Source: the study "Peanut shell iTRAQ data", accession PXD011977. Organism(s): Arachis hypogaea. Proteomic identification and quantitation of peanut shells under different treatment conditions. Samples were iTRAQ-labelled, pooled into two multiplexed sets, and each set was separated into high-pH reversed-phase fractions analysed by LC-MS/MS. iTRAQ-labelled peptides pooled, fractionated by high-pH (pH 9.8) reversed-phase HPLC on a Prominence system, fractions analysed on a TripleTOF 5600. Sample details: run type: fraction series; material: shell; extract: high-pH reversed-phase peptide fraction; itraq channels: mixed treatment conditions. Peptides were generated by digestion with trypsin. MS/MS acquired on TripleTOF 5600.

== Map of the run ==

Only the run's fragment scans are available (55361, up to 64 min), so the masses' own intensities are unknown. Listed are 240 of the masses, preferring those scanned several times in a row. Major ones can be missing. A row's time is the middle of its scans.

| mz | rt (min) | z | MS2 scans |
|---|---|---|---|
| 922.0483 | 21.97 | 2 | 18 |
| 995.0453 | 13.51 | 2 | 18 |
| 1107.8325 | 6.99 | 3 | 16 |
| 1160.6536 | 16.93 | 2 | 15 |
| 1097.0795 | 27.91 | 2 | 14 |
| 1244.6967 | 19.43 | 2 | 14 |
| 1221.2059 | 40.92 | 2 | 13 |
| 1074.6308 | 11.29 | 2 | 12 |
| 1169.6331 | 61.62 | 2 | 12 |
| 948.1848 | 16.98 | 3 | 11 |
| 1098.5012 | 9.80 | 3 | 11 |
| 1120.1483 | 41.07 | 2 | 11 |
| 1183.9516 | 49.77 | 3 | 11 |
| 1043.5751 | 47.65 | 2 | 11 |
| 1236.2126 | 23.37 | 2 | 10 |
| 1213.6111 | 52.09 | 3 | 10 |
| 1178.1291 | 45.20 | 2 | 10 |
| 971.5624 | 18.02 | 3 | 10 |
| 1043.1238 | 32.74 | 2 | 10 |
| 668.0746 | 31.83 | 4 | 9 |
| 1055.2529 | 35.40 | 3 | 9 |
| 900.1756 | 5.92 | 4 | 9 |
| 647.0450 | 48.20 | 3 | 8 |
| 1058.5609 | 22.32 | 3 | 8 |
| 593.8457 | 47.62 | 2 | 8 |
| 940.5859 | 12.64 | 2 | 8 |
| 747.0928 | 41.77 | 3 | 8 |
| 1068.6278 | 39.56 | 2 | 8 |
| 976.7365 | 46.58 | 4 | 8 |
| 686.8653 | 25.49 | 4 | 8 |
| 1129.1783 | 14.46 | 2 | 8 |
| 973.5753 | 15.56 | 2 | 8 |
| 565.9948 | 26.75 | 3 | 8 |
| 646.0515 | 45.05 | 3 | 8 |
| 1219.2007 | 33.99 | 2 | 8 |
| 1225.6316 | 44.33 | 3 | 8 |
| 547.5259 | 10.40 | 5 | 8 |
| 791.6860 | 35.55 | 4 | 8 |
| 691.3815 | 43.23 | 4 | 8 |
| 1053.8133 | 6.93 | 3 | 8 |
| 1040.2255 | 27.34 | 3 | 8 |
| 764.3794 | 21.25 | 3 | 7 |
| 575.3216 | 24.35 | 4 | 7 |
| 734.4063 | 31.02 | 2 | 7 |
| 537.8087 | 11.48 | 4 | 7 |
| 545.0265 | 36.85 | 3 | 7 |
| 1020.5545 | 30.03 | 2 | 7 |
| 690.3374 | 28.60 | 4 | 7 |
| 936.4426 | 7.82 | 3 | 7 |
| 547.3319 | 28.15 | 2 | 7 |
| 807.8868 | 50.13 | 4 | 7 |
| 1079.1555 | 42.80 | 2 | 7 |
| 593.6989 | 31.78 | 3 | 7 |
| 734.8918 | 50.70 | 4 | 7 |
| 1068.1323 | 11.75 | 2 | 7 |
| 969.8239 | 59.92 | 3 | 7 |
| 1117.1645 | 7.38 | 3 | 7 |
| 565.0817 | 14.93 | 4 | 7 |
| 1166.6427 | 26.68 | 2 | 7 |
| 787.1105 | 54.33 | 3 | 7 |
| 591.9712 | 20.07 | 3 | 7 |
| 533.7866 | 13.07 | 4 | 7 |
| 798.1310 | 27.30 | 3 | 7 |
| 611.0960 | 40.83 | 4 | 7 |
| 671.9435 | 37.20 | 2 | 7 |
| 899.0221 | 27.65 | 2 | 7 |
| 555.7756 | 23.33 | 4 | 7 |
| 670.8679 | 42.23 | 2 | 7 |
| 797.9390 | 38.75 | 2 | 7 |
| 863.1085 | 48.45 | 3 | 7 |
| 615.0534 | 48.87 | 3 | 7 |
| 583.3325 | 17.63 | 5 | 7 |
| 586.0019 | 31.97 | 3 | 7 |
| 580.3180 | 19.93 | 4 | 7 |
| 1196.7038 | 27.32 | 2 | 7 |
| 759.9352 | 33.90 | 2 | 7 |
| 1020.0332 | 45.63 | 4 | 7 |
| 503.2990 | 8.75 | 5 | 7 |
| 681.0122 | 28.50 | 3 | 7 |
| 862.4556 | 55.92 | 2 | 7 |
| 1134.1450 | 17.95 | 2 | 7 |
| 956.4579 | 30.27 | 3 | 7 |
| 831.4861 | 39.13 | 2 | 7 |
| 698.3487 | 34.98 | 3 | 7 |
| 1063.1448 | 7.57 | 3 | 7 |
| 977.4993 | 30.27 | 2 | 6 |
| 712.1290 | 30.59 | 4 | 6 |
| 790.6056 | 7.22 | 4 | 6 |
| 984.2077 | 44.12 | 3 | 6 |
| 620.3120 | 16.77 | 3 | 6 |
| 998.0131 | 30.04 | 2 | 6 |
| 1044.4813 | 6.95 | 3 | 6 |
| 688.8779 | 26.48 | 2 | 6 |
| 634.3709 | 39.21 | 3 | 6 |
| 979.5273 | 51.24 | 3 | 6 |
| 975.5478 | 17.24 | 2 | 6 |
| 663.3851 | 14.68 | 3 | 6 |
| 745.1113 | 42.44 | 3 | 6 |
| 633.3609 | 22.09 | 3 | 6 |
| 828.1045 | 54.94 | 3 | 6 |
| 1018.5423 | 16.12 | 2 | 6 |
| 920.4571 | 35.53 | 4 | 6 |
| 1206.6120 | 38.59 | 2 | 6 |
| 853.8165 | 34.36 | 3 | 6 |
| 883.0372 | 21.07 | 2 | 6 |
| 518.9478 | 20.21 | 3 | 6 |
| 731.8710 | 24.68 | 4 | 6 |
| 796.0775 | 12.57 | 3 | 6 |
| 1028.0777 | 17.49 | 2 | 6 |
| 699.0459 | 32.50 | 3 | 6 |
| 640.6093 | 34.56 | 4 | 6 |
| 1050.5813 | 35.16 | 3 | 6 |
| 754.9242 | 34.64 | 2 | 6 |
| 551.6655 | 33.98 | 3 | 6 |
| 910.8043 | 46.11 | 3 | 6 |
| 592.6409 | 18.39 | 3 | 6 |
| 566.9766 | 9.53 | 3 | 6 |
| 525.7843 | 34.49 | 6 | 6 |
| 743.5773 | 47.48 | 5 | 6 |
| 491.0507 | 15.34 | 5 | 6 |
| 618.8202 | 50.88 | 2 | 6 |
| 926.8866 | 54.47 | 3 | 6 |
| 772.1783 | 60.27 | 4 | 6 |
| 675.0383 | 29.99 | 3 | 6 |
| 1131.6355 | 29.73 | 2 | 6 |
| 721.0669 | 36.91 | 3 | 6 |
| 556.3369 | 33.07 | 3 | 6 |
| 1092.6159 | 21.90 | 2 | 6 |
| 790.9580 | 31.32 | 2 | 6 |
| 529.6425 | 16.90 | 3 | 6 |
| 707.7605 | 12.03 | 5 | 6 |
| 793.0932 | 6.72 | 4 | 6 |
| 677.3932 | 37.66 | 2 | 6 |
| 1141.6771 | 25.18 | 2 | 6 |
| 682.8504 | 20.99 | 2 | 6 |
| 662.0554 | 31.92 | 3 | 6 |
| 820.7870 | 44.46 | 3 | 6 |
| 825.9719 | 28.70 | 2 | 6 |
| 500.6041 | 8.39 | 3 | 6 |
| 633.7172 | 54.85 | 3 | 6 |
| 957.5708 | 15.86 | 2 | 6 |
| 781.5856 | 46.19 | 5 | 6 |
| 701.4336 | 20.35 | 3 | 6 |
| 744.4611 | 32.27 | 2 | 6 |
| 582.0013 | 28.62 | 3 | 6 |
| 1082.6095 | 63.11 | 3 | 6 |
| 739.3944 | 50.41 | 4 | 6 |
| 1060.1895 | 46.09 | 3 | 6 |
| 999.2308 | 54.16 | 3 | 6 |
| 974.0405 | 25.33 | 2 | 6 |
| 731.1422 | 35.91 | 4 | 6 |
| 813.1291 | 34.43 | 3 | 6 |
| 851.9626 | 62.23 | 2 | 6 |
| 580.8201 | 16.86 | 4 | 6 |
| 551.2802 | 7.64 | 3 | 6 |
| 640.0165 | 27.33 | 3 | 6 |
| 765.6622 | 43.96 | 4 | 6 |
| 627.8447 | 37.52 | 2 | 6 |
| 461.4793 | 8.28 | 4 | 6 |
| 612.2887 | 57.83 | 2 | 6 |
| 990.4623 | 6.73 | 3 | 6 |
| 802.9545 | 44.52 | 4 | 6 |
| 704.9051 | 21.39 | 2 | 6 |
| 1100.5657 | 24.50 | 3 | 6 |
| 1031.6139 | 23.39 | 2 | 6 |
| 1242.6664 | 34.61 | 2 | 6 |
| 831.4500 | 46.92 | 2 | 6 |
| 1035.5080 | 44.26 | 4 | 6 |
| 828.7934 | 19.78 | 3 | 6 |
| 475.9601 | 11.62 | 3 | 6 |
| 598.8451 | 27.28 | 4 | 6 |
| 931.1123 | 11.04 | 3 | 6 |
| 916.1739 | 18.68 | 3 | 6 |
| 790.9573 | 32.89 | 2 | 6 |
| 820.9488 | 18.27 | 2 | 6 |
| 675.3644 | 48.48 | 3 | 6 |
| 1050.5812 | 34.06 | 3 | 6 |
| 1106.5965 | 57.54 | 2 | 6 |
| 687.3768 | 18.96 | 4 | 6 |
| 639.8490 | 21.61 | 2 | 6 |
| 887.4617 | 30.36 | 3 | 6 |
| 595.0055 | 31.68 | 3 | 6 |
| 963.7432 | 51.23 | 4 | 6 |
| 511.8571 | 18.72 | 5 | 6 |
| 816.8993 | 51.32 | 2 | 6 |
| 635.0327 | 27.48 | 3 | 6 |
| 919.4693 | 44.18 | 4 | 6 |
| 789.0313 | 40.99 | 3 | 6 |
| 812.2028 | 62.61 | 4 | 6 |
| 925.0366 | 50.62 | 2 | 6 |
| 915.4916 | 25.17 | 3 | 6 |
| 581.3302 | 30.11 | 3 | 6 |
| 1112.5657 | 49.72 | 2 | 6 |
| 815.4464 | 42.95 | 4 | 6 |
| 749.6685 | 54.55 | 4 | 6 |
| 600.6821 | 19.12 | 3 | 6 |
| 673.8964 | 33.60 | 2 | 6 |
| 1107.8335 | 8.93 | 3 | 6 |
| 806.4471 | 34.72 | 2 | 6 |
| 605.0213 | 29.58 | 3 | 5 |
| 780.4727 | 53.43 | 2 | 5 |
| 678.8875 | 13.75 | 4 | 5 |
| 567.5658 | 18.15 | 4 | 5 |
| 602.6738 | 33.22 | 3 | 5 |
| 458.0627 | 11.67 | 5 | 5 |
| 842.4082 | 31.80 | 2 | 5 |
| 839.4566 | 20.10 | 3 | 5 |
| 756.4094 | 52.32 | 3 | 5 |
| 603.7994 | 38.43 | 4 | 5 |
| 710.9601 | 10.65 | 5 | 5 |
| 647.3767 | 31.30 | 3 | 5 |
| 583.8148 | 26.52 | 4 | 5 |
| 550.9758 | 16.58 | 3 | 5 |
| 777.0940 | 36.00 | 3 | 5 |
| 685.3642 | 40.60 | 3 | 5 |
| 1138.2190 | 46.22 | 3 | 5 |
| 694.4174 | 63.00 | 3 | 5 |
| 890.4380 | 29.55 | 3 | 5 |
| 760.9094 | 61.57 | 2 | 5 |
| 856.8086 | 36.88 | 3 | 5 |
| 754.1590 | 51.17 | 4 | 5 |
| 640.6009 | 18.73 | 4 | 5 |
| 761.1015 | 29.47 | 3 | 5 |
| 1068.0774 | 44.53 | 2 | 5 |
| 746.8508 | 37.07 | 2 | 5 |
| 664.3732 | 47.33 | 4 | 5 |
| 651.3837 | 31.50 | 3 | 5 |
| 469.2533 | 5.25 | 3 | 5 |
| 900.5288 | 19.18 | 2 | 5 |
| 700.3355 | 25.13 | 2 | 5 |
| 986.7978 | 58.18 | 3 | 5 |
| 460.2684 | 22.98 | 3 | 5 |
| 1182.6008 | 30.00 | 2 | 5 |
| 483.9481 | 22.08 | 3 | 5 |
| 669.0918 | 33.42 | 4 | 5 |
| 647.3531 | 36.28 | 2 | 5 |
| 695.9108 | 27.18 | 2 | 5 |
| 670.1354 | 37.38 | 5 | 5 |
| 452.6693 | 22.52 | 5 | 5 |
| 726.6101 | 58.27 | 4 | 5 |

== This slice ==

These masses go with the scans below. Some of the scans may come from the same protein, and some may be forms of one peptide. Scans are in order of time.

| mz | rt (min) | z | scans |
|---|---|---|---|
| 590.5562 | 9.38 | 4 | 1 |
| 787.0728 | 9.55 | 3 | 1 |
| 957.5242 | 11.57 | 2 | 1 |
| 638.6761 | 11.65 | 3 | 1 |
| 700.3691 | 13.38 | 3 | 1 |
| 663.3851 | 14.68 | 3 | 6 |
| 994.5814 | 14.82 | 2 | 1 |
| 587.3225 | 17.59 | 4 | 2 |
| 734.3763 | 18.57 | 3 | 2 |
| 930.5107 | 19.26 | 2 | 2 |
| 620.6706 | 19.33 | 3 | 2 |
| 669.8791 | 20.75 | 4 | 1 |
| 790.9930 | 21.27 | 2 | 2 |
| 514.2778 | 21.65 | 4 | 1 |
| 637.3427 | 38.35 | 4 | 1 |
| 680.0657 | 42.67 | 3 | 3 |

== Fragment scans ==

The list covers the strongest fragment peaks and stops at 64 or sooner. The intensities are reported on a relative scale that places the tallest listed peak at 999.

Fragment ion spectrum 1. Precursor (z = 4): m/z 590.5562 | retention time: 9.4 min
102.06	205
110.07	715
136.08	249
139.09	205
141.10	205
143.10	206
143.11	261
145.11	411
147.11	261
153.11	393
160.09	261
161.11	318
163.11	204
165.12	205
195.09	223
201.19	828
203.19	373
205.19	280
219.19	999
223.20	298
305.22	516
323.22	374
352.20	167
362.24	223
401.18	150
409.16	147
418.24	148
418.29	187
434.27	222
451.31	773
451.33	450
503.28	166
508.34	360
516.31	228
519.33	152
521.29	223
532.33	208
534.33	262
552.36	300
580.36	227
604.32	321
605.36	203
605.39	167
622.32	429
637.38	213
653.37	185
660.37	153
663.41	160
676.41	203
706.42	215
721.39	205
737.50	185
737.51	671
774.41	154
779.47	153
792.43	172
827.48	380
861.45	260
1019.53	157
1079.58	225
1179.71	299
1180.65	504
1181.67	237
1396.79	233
Peak labels:
y1	451.31
b2-18	503.28
y2	508.34
b2	521.29
b3-18	604.32
y3	605.39
b3	622.32
b4	721.39
b5-18	774.41
y5	779.47
b5	792.43
y8	1079.58
Likeliest peptide: [iTRAQ8plex]-SETVAETEESNVSSPGK[iTRAQ8plex] - fairly confident, 90%

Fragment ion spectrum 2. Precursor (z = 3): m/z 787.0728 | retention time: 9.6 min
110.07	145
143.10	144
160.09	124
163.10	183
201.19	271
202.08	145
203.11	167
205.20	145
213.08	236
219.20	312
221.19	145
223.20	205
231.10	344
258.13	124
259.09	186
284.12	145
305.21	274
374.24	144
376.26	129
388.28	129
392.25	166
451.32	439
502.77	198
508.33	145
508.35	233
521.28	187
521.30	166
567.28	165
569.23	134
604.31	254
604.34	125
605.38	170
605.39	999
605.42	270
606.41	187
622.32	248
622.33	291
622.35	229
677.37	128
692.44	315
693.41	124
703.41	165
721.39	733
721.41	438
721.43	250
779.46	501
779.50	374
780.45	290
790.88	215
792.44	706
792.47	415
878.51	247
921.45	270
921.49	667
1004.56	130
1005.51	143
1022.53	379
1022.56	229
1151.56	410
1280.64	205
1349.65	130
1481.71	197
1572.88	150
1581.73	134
The same neutral mass as scan 1, in a different charge state and at about the same time. The peaks in common include scan 1's b3, b5, y3 and y5.
Peak labels:
whole tag	305.21
y1	451.32
b2	521.28
b3-18	604.34
y3	605.39
b3	622.33
a4	693.41
b4	721.41
y5	779.46
b5	792.44
y6	878.51
b6	921.49
b7	1022.53
b8	1151.56
b9	1280.64
b10-18	1349.65
b11	1481.71
Likeliest peptide: [iTRAQ8plex]-SETVAETEESNVSSPGK[iTRAQ8plex] - confident, 99%

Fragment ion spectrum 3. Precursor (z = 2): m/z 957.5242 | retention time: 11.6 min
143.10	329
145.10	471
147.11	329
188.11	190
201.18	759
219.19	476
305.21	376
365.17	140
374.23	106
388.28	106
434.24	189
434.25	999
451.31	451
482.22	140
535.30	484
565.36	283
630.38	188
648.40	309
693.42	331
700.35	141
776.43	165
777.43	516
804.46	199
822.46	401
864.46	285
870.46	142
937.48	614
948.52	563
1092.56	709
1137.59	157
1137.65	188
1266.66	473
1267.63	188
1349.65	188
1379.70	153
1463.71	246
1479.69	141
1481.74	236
Peak labels:
b1	434.25
b2	535.30
y2	565.36
b3-18	630.38
y3	693.42
b4	777.43
y4-18	804.46
y4	822.46
b5	864.46
y5	937.48
p-18^2	948.52
b7	1092.56
y7	1137.59
y8	1266.66
b9	1349.65
b10	1463.71
Likeliest peptide: [iTRAQ8plex]-ETIESIDEQNK[iTRAQ8plex] - confident, 99%

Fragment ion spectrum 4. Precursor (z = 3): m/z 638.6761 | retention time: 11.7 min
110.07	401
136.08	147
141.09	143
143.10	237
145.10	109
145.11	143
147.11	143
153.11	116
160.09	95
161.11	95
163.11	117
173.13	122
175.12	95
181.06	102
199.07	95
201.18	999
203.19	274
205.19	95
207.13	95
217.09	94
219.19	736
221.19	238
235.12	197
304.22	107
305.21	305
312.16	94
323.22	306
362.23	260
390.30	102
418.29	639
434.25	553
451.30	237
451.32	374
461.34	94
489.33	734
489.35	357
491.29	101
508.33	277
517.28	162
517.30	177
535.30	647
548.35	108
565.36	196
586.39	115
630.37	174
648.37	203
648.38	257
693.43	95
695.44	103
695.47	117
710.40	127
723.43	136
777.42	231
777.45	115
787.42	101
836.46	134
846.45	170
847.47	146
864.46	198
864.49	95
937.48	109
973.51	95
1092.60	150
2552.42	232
Same neutral mass as scan 3, at another charge and at about the same time. The peaks in common include that scan's b1, b2, b4, b5, y2, y3 and y5.
Peak labels:
whole tag	305.21
b1	434.25
y1	451.32
y6-17^2	517.28
b2-18	517.30
b2	535.30
y2	565.36
b3-18	630.37
b3	648.38
y3	693.43
b4	777.42
a5	836.46
b5-18	846.45
b5	864.46
y5	937.48
Likeliest peptide: [iTRAQ8plex]-ETIESIDEQNK[iTRAQ8plex] - confident, 99%

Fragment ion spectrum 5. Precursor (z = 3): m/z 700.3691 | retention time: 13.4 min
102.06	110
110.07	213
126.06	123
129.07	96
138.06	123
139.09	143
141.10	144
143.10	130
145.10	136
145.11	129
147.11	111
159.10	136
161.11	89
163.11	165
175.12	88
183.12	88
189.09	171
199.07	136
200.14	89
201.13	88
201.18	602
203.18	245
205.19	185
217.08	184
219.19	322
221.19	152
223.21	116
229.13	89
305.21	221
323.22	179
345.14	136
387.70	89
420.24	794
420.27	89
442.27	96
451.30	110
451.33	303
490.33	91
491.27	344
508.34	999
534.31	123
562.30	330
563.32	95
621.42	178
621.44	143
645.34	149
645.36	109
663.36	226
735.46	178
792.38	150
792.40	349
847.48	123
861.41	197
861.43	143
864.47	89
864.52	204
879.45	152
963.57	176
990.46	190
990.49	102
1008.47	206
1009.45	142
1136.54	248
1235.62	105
Peak labels:
whole tag	305.21
internal SEQ	345.14
b1	420.24
y1	451.33
y2-18	490.33
b2	491.27
y2	508.34
a3	534.31
b3	562.30
y3	621.42
b4-18	645.36
b4	663.36
y4	735.46
b5	792.40
y5-17	847.48
b6-18	861.43
y5	864.52
b6	879.45
y6	963.57
b7-18	990.46
b7	1008.47
b8	1136.54
b9	1235.62
Likeliest peptide: [iTRAQ8plex]-N[Deamidated]AATESEQVENLGK[iTRAQ8plex] - confident, 99%

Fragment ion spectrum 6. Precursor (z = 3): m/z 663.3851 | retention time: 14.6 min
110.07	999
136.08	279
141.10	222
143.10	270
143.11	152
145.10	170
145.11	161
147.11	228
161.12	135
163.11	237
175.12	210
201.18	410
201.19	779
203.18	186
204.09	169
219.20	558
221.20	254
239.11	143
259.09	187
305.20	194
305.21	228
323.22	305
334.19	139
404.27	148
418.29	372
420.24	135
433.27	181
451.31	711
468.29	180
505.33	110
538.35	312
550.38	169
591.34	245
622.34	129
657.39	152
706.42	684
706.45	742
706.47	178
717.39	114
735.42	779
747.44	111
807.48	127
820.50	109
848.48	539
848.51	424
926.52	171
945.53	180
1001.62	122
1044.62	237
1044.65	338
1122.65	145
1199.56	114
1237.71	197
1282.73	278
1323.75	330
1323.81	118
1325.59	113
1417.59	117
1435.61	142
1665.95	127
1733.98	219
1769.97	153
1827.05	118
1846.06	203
Peak labels:
imm H	110.07
whole tag	305.21
internal PVH	334.19
b1	418.29
y1	451.31
b2	505.33
y2	538.35
b8^2	591.34
p-18^3	657.39
y4	706.45
b4	735.42
y5	807.48
b5	848.51
y6-18	926.52
b7	1044.62
y8-18	1122.65
b9	1282.73
Likeliest peptide: [iTRAQ8plex]-LSTEIPVHTPASK[iTRAQ8plex] - confident, 99%

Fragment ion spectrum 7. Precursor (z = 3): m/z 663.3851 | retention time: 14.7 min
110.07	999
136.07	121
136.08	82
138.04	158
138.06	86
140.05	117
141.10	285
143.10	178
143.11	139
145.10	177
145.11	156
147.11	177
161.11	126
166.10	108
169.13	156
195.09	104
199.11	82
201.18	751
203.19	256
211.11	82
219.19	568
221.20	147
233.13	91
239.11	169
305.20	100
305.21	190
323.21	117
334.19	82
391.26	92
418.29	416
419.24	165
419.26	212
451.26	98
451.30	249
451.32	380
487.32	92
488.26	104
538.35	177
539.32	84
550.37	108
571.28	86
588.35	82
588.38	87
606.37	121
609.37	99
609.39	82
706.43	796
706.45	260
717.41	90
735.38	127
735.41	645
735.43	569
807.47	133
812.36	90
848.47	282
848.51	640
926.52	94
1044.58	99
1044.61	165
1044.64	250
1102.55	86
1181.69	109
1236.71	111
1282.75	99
The same precursor as scan 6 and at about the same time. The peaks in common include that scan's b1, b4, b5, b7, b9, y1, y2 and y4.
Peak labels:
imm H	110.07
y3^2	305.20
whole tag	305.21
internal PVH	334.19
b1	418.29
y1	451.32
b2-18	487.32
y2	538.35
b3	606.37
y3	609.39
y4	706.43
b4-18	717.41
b4	735.41
b5	848.51
y6-18	926.52
b7	1044.61
b8	1181.69
y9-17	1236.71
b9	1282.75
Likeliest peptide: [iTRAQ8plex]-LSTEIPVHTPASK[iTRAQ8plex] - confident, 99%

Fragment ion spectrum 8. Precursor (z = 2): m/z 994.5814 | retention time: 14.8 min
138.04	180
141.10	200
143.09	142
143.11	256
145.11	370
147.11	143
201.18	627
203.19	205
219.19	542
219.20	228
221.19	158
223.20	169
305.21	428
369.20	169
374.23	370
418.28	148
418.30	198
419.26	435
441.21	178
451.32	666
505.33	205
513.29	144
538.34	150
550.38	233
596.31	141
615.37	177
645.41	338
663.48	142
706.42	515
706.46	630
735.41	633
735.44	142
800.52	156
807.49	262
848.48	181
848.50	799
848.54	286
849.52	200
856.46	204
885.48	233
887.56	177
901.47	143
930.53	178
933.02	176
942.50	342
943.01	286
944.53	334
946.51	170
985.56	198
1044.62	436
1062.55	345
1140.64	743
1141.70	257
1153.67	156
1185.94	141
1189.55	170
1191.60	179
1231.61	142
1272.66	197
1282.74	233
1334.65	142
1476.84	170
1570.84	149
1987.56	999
Same neutral mass as scan 6, at another charge and at about the same time. Recurring here: scan 6's b1, b2, b4, b5, b7, b9, y1 and y5.
Peak labels:
whole tag	305.21
b1	418.30
y1	451.32
b2	505.33
b4	735.41
y5	807.49
b5	848.50
y6	944.53
p-18^2	985.56
b7	1044.62
b9	1282.74
Likeliest peptide: [iTRAQ8plex]-LSTEIPVHTPASK[iTRAQ8plex] - confident, 99%

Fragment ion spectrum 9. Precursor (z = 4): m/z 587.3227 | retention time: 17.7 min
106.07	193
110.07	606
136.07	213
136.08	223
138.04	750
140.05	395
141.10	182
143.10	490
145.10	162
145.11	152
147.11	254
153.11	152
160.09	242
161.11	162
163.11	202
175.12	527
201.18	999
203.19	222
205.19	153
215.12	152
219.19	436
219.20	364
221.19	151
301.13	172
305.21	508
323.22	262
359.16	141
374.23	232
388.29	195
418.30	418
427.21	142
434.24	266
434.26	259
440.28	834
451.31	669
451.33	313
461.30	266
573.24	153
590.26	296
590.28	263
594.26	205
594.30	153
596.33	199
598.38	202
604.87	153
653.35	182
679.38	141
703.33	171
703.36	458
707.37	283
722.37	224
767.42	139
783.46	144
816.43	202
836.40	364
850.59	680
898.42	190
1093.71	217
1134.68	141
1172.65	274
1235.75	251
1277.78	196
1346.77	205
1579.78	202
Peak labels: no ion series assigned
Likeliest peptide: none found

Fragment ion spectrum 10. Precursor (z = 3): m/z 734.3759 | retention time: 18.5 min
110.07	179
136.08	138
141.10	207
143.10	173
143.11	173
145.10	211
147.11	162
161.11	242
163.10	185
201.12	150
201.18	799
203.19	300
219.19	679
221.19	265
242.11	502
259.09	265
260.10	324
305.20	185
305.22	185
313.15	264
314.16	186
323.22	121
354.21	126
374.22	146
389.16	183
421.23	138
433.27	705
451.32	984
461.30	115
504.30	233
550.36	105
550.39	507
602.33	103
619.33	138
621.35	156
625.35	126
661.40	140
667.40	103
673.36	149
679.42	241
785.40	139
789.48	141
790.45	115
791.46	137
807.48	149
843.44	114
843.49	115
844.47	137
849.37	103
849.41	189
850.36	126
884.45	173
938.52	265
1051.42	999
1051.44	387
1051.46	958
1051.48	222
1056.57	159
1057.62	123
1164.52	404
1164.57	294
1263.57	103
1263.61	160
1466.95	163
Peak labels:
b1	433.27
y1	451.32
b2	504.30
y2	550.39
b3	619.33
y3	679.42
y4-18	789.48
y4-17	790.45
y4	807.48
b5	849.37
y12^2	849.41
y5	938.52
b7	1051.44
b8	1164.52
b9	1263.61
Likeliest peptide: [iTRAQ8plex]-QADDDSDLVMQEVK[iTRAQ8plex] - confident, 99%

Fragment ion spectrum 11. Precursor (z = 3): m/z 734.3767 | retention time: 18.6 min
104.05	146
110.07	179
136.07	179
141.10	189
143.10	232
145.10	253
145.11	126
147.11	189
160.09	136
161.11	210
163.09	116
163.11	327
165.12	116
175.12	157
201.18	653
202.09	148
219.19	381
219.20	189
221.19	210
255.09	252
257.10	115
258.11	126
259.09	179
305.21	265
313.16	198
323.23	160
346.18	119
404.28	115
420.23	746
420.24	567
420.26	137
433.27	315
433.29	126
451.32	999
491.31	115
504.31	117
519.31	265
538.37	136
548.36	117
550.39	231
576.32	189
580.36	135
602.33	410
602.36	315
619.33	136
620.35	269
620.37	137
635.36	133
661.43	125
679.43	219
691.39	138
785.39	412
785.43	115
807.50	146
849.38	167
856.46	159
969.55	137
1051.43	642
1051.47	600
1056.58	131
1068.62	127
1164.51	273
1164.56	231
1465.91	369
Same precursor as scan 10 and at about the same time. Shared peaks include that scan's b2, b3, b5, b8, y1, y2, y3 and y4.
Peak labels:
imm M	104.05
whole tag	305.21
b1	433.27
y1	451.32
b2	504.31
y2	550.39
b3	619.33
y3-18	661.43
y3	679.43
y4	807.50
b5	849.38
b7	1051.47
b8	1164.51
Likeliest peptide: [iTRAQ8plex]-QADDDSDLVMQEVK[iTRAQ8plex] - confident, 99%

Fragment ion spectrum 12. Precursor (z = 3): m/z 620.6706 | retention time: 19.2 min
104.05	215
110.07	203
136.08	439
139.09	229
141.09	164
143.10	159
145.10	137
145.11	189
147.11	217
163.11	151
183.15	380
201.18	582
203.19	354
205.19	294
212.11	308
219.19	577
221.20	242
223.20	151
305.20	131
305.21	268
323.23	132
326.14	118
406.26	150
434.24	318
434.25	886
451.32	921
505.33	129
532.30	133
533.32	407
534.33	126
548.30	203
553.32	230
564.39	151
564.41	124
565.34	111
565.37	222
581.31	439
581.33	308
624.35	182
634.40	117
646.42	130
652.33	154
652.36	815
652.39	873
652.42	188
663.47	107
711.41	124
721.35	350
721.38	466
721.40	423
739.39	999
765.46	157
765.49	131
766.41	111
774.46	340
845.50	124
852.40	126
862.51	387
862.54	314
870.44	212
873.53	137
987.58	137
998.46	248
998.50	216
Peak labels:
imm M	104.05
whole tag	305.21
a1	406.26
b1	434.25
y1	451.32
y2	565.37
b2	581.33
a3	624.35
b3	652.36
y3	652.39
b4-18	721.38
b4	739.39
y4	765.49
y5-17	845.50
y5	862.54
b5	870.44
b6	998.50
Likeliest peptide: [iTRAQ8plex]-EFASMQPLSNK[iTRAQ8plex] - confident, 99%

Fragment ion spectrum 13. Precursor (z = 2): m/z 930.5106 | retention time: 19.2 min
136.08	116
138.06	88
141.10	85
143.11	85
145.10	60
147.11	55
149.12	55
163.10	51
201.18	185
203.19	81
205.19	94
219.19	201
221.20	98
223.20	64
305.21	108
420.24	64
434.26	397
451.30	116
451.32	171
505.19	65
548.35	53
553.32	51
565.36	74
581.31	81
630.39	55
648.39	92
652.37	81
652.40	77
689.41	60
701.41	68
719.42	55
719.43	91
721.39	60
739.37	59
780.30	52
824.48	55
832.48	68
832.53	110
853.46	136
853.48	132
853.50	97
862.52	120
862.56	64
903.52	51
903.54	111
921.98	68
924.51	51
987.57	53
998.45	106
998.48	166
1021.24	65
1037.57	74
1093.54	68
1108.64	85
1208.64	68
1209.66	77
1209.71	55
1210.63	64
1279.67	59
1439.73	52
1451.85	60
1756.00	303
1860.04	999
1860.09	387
The same neutral mass as scan 12, in a different charge state and at about the same time. Shared peaks include scan 12's b1, b3, y1, y2, y3 and y5.
Peak labels:
b1	434.26
y1	451.32
a2	553.32
y2	565.36
b3	652.37
y3	652.40
b4-18	721.39
y5	862.52
p-17^2	921.98
b6	998.48
b8	1208.64
Likeliest peptide: [iTRAQ8plex]-EFASMQPLSNK[iTRAQ8plex] - confident, 99%

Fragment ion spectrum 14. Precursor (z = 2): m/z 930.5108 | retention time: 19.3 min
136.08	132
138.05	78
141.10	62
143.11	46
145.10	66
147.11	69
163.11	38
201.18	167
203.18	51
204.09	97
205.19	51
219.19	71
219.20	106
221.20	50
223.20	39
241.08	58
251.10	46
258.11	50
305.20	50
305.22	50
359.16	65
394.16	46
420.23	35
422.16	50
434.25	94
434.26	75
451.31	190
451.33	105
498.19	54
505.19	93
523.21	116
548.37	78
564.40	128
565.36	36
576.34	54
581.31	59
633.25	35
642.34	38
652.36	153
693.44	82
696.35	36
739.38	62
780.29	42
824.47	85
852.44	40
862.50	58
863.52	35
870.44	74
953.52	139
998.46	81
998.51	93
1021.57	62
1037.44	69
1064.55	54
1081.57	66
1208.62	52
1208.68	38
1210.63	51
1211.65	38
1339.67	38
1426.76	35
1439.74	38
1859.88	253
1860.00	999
Same precursor as scan 13 and at about the same time. The peaks in common include scan 13's b1, b3, b8, y1 and y2.
Peak labels:
b1	434.26
y1	451.31
y2	565.36
b2	581.31
b3	652.36
b4	739.38
b5	870.44
b8	1208.62
y8	1208.68
y10	1426.76
p	1860.00
Likeliest peptide: [iTRAQ8plex]-EFASMQPLSNK[iTRAQ8plex] - fairly confident, 90%

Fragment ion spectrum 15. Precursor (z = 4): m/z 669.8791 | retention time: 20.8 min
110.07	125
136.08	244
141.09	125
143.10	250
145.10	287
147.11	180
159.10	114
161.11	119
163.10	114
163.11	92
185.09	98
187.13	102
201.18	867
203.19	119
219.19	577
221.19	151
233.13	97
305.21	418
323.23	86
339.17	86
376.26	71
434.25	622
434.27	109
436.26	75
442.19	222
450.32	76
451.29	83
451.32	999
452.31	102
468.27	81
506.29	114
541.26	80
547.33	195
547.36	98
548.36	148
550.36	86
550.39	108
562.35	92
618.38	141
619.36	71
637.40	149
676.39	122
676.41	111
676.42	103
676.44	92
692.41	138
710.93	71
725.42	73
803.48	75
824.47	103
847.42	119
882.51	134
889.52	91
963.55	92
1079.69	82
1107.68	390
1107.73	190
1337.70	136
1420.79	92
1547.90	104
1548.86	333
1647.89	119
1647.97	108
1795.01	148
Peak labels:
whole tag	305.21
b1	434.25
internal PSEQ	442.19
y1	451.32
internal PSEQV	541.26
b2	547.33
y2	550.39
b3	618.38
b7-18^2	637.40
b8^2	710.93
b10^2	824.47
y5	882.51
b12^2	963.55
b5	1107.68
b9	1548.86
b10	1647.97
b11	1795.01
Likeliest peptide: [iTRAQ8plex]-ELAGK[iTRAQ8plex]PSEQVFMNSVK[iTRAQ8plex] - confident, 99%

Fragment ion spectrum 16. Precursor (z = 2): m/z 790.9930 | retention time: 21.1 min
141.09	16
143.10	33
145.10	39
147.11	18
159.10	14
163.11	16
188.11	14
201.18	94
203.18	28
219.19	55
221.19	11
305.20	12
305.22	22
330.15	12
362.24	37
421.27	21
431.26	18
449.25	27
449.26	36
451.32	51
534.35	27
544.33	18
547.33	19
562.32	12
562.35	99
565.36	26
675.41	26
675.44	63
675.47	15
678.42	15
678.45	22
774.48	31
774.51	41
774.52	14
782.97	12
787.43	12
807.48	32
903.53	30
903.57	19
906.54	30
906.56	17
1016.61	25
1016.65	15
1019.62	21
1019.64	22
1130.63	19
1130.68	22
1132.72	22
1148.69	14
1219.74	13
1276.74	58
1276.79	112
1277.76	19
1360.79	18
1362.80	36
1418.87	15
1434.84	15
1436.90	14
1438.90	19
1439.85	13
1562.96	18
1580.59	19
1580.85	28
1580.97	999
Peak labels:
b1	362.24
a2	421.27
b2-18	431.26
b2	449.26
y1	451.32
a3	534.35
b3-18	544.33
b3	562.35
y2	565.36
b4	675.44
y3	678.45
b5	774.51
y4	807.48
b6	903.53
y5	906.56
b7	1016.61
y6	1019.64
b8	1130.68
y7	1132.72
y8	1219.74
Likeliest peptide: [iTRAQ8plex]-GSIIVELNK[iTRAQ8plex] - confident, 99%

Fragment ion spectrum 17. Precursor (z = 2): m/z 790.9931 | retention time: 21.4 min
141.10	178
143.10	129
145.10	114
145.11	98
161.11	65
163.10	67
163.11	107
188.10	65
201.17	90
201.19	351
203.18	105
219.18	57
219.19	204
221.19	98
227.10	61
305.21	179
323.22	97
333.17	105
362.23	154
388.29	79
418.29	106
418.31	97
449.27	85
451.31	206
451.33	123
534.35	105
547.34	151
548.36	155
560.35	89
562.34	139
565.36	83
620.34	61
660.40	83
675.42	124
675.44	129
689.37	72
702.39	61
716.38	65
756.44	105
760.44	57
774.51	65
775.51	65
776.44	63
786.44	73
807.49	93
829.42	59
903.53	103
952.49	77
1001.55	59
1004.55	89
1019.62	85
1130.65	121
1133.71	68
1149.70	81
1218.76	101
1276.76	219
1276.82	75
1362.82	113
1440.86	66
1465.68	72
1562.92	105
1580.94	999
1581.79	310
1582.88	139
Same precursor as scan 16 and at about the same time. Shared peaks include scan 16's b3, b4, b5, b6, y1, y2, y4 and y6.
Peak labels:
b1	362.23
b2	449.27
y1	451.33
a3	534.35
b3	562.34
y2	565.36
b4	675.44
b5	774.51
b5 13C	775.51
y4	807.49
b6	903.53
y6	1019.62
b8	1130.65
Likeliest peptide: [iTRAQ8plex]-GSIIVELNK[iTRAQ8plex] - fairly confident, 90%

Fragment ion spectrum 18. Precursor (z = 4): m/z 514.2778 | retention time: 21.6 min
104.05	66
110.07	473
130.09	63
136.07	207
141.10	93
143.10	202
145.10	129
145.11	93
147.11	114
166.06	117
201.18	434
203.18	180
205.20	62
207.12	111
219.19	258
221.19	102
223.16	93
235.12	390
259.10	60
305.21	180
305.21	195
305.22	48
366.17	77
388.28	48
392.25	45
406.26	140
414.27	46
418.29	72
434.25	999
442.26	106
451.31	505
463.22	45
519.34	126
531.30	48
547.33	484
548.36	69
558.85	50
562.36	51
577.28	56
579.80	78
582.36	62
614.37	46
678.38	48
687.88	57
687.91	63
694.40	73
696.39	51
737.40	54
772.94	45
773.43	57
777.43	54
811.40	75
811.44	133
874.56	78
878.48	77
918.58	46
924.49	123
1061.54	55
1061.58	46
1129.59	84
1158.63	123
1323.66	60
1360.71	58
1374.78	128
Peak labels:
imm M	104.05
imm H	110.07
a1	406.26
b1	434.25
y1	451.31
a2	519.34
y6^2	531.30
internal PHIDN	577.28
y2	582.36
b3	694.40
y4	811.44
b5-18	878.48
y6	1061.58
y7	1158.63
y9	1360.71
Likeliest peptide: [iTRAQ8plex]-ELFTTPHIDNMK[iTRAQ8plex] - confident, 99%

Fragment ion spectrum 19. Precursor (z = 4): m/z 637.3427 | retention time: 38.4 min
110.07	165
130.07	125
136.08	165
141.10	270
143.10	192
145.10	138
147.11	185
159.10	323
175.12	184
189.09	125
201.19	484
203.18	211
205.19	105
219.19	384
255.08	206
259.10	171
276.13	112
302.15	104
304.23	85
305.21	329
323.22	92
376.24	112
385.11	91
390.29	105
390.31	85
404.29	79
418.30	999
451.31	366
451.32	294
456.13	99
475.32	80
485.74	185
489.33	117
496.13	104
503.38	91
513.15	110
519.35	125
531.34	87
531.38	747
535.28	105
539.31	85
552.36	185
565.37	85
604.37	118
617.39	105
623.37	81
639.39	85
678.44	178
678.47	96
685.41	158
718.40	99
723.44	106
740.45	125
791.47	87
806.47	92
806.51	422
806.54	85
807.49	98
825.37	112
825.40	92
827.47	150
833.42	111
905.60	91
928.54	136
Peak labels:
whole tag	305.21
a1	390.31
b1	418.30
y1	451.32
a2	503.38
b2	531.38
y2	552.36
y3	639.39
b3	678.44
y4	740.45
b4	806.51
y5	827.47
y6	928.54
Likeliest peptide: [iTRAQ8plex]-LIFQVIENNDGATSTSTK[iTRAQ8plex] - confident, 99%

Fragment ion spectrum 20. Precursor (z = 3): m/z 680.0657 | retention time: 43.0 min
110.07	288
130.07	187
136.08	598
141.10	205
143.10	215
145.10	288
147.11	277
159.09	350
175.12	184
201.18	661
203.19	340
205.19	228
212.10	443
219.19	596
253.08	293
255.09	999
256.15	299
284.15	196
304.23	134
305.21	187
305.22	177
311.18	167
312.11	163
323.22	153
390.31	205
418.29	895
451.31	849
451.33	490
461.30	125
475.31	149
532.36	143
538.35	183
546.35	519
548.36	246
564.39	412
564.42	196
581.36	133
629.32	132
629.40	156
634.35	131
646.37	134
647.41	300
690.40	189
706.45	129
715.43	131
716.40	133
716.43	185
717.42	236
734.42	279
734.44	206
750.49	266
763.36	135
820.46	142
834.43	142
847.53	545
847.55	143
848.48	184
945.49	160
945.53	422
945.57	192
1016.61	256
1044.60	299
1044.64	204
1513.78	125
Peak labels:
imm W	159.09
b1	418.29
y1	451.31
b2	546.35
y2	564.39
b3-18	629.40
b3	647.41
b4-18	716.43
b4-17	717.42
b4	734.44
y3	750.49
y4	847.53
b6	945.53
a7	1016.61
b7	1044.60
Likeliest peptide: [iTRAQ8plex]-LQTSPNVFPWLK[iTRAQ8plex] - confident, 99%

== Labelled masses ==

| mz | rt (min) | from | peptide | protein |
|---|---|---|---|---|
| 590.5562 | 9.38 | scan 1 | [iTRAQ8plex]-SETVAETEESNVSSPGK[iTRAQ8plex] | Low-temperature-induced 65 kDa protein (A0A445BG34) |
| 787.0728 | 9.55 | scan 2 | [iTRAQ8plex]-SETVAETEESNVSSPGK[iTRAQ8plex] | Low-temperature-induced 65 kDa protein (A0A445BG34) |
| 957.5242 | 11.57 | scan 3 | [iTRAQ8plex]-ETIESIDEQNK[iTRAQ8plex] | Bet v I/Major latex protein domain-containing protein (A0A444XZY2) |
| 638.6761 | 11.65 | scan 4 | [iTRAQ8plex]-ETIESIDEQNK[iTRAQ8plex] | Bet v I/Major latex protein domain-containing protein (A0A444XZY2) |
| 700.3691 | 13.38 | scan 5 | [iTRAQ8plex]-N[Deamidated]AATESEQVENLGK[iTRAQ8plex] | Low-temperature-induced 65 kDa protein (A0A445BG34) |
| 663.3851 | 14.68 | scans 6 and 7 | [iTRAQ8plex]-LSTEIPVHTPASK[iTRAQ8plex] | Bet v I/Major latex protein domain-containing protein (A0A444XZY2) |
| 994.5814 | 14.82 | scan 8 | [iTRAQ8plex]-LSTEIPVHTPASK[iTRAQ8plex] | Bet v I/Major latex protein domain-containing protein (A0A444XZY2) |
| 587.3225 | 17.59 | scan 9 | unassigned | - |
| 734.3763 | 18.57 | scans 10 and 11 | [iTRAQ8plex]-QADDDSDLVMQEVK[iTRAQ8plex] | Protein SIEVE ELEMENT OCCLUSION B (A0A444YT49) |
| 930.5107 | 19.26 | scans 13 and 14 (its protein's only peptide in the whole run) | [iTRAQ8plex]-EFASMQPLSNK[iTRAQ8plex] | Hyaluronan/mRNA-binding protein domain-containing protein (A0A445DC77) (rests on one peptide) |
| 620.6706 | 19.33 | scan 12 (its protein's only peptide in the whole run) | [iTRAQ8plex]-EFASMQPLSNK[iTRAQ8plex] | Hyaluronan/mRNA-binding protein domain-containing protein (A0A445DC77) (rests on one peptide) |
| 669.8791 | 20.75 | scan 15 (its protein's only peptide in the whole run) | [iTRAQ8plex]-ELAGK[iTRAQ8plex]PSEQVFMNSVK[iTRAQ8plex] | SEC7 domain-containing protein (A0A444ZAW5) (rests on one peptide) |
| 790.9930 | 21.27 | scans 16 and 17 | [iTRAQ8plex]-GSIIVELNK[iTRAQ8plex] | PPIase cyclophilin-type domain-containing protein (A0A444XSF3) |
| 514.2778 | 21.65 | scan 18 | [iTRAQ8plex]-ELFTTPHIDNMK[iTRAQ8plex] | Protein SIEVE ELEMENT OCCLUSION B (A0A444YT49) |
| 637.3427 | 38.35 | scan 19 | [iTRAQ8plex]-LIFQVIENNDGATSTSTK[iTRAQ8plex] | Bet v I/Major latex protein domain-containing protein (A0A444XZY2) |
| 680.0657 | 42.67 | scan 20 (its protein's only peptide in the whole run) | [iTRAQ8plex]-LQTSPNVFPWLK[iTRAQ8plex] | Methionine aminopeptidase (A0A445E755) (rests on one peptide) |

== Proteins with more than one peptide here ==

- Scans 1, 2 and 5: 2 peptides of Low-temperature-induced 65 kDa protein (Ahy_A09g042483, A0A445BG34). These scans cover residues 120-133 and 610-626 of its 676 residues.
- Scans 3, 4, 6, 7, 8 and 19: 3 peptides of Bet v I/Major latex protein domain-containing protein (Ahy_B08g090255, A0A444XZY2). These scans cover residues 7-19, 72-82 and 102-119 of its 155 residues.
- Scans 10, 11 and 18: 2 peptides of Protein SIEVE ELEMENT OCCLUSION B (Ahy_B06g084955, A0A444YT49). These scans cover residues 306-317 and 602-615 of its 735 residues.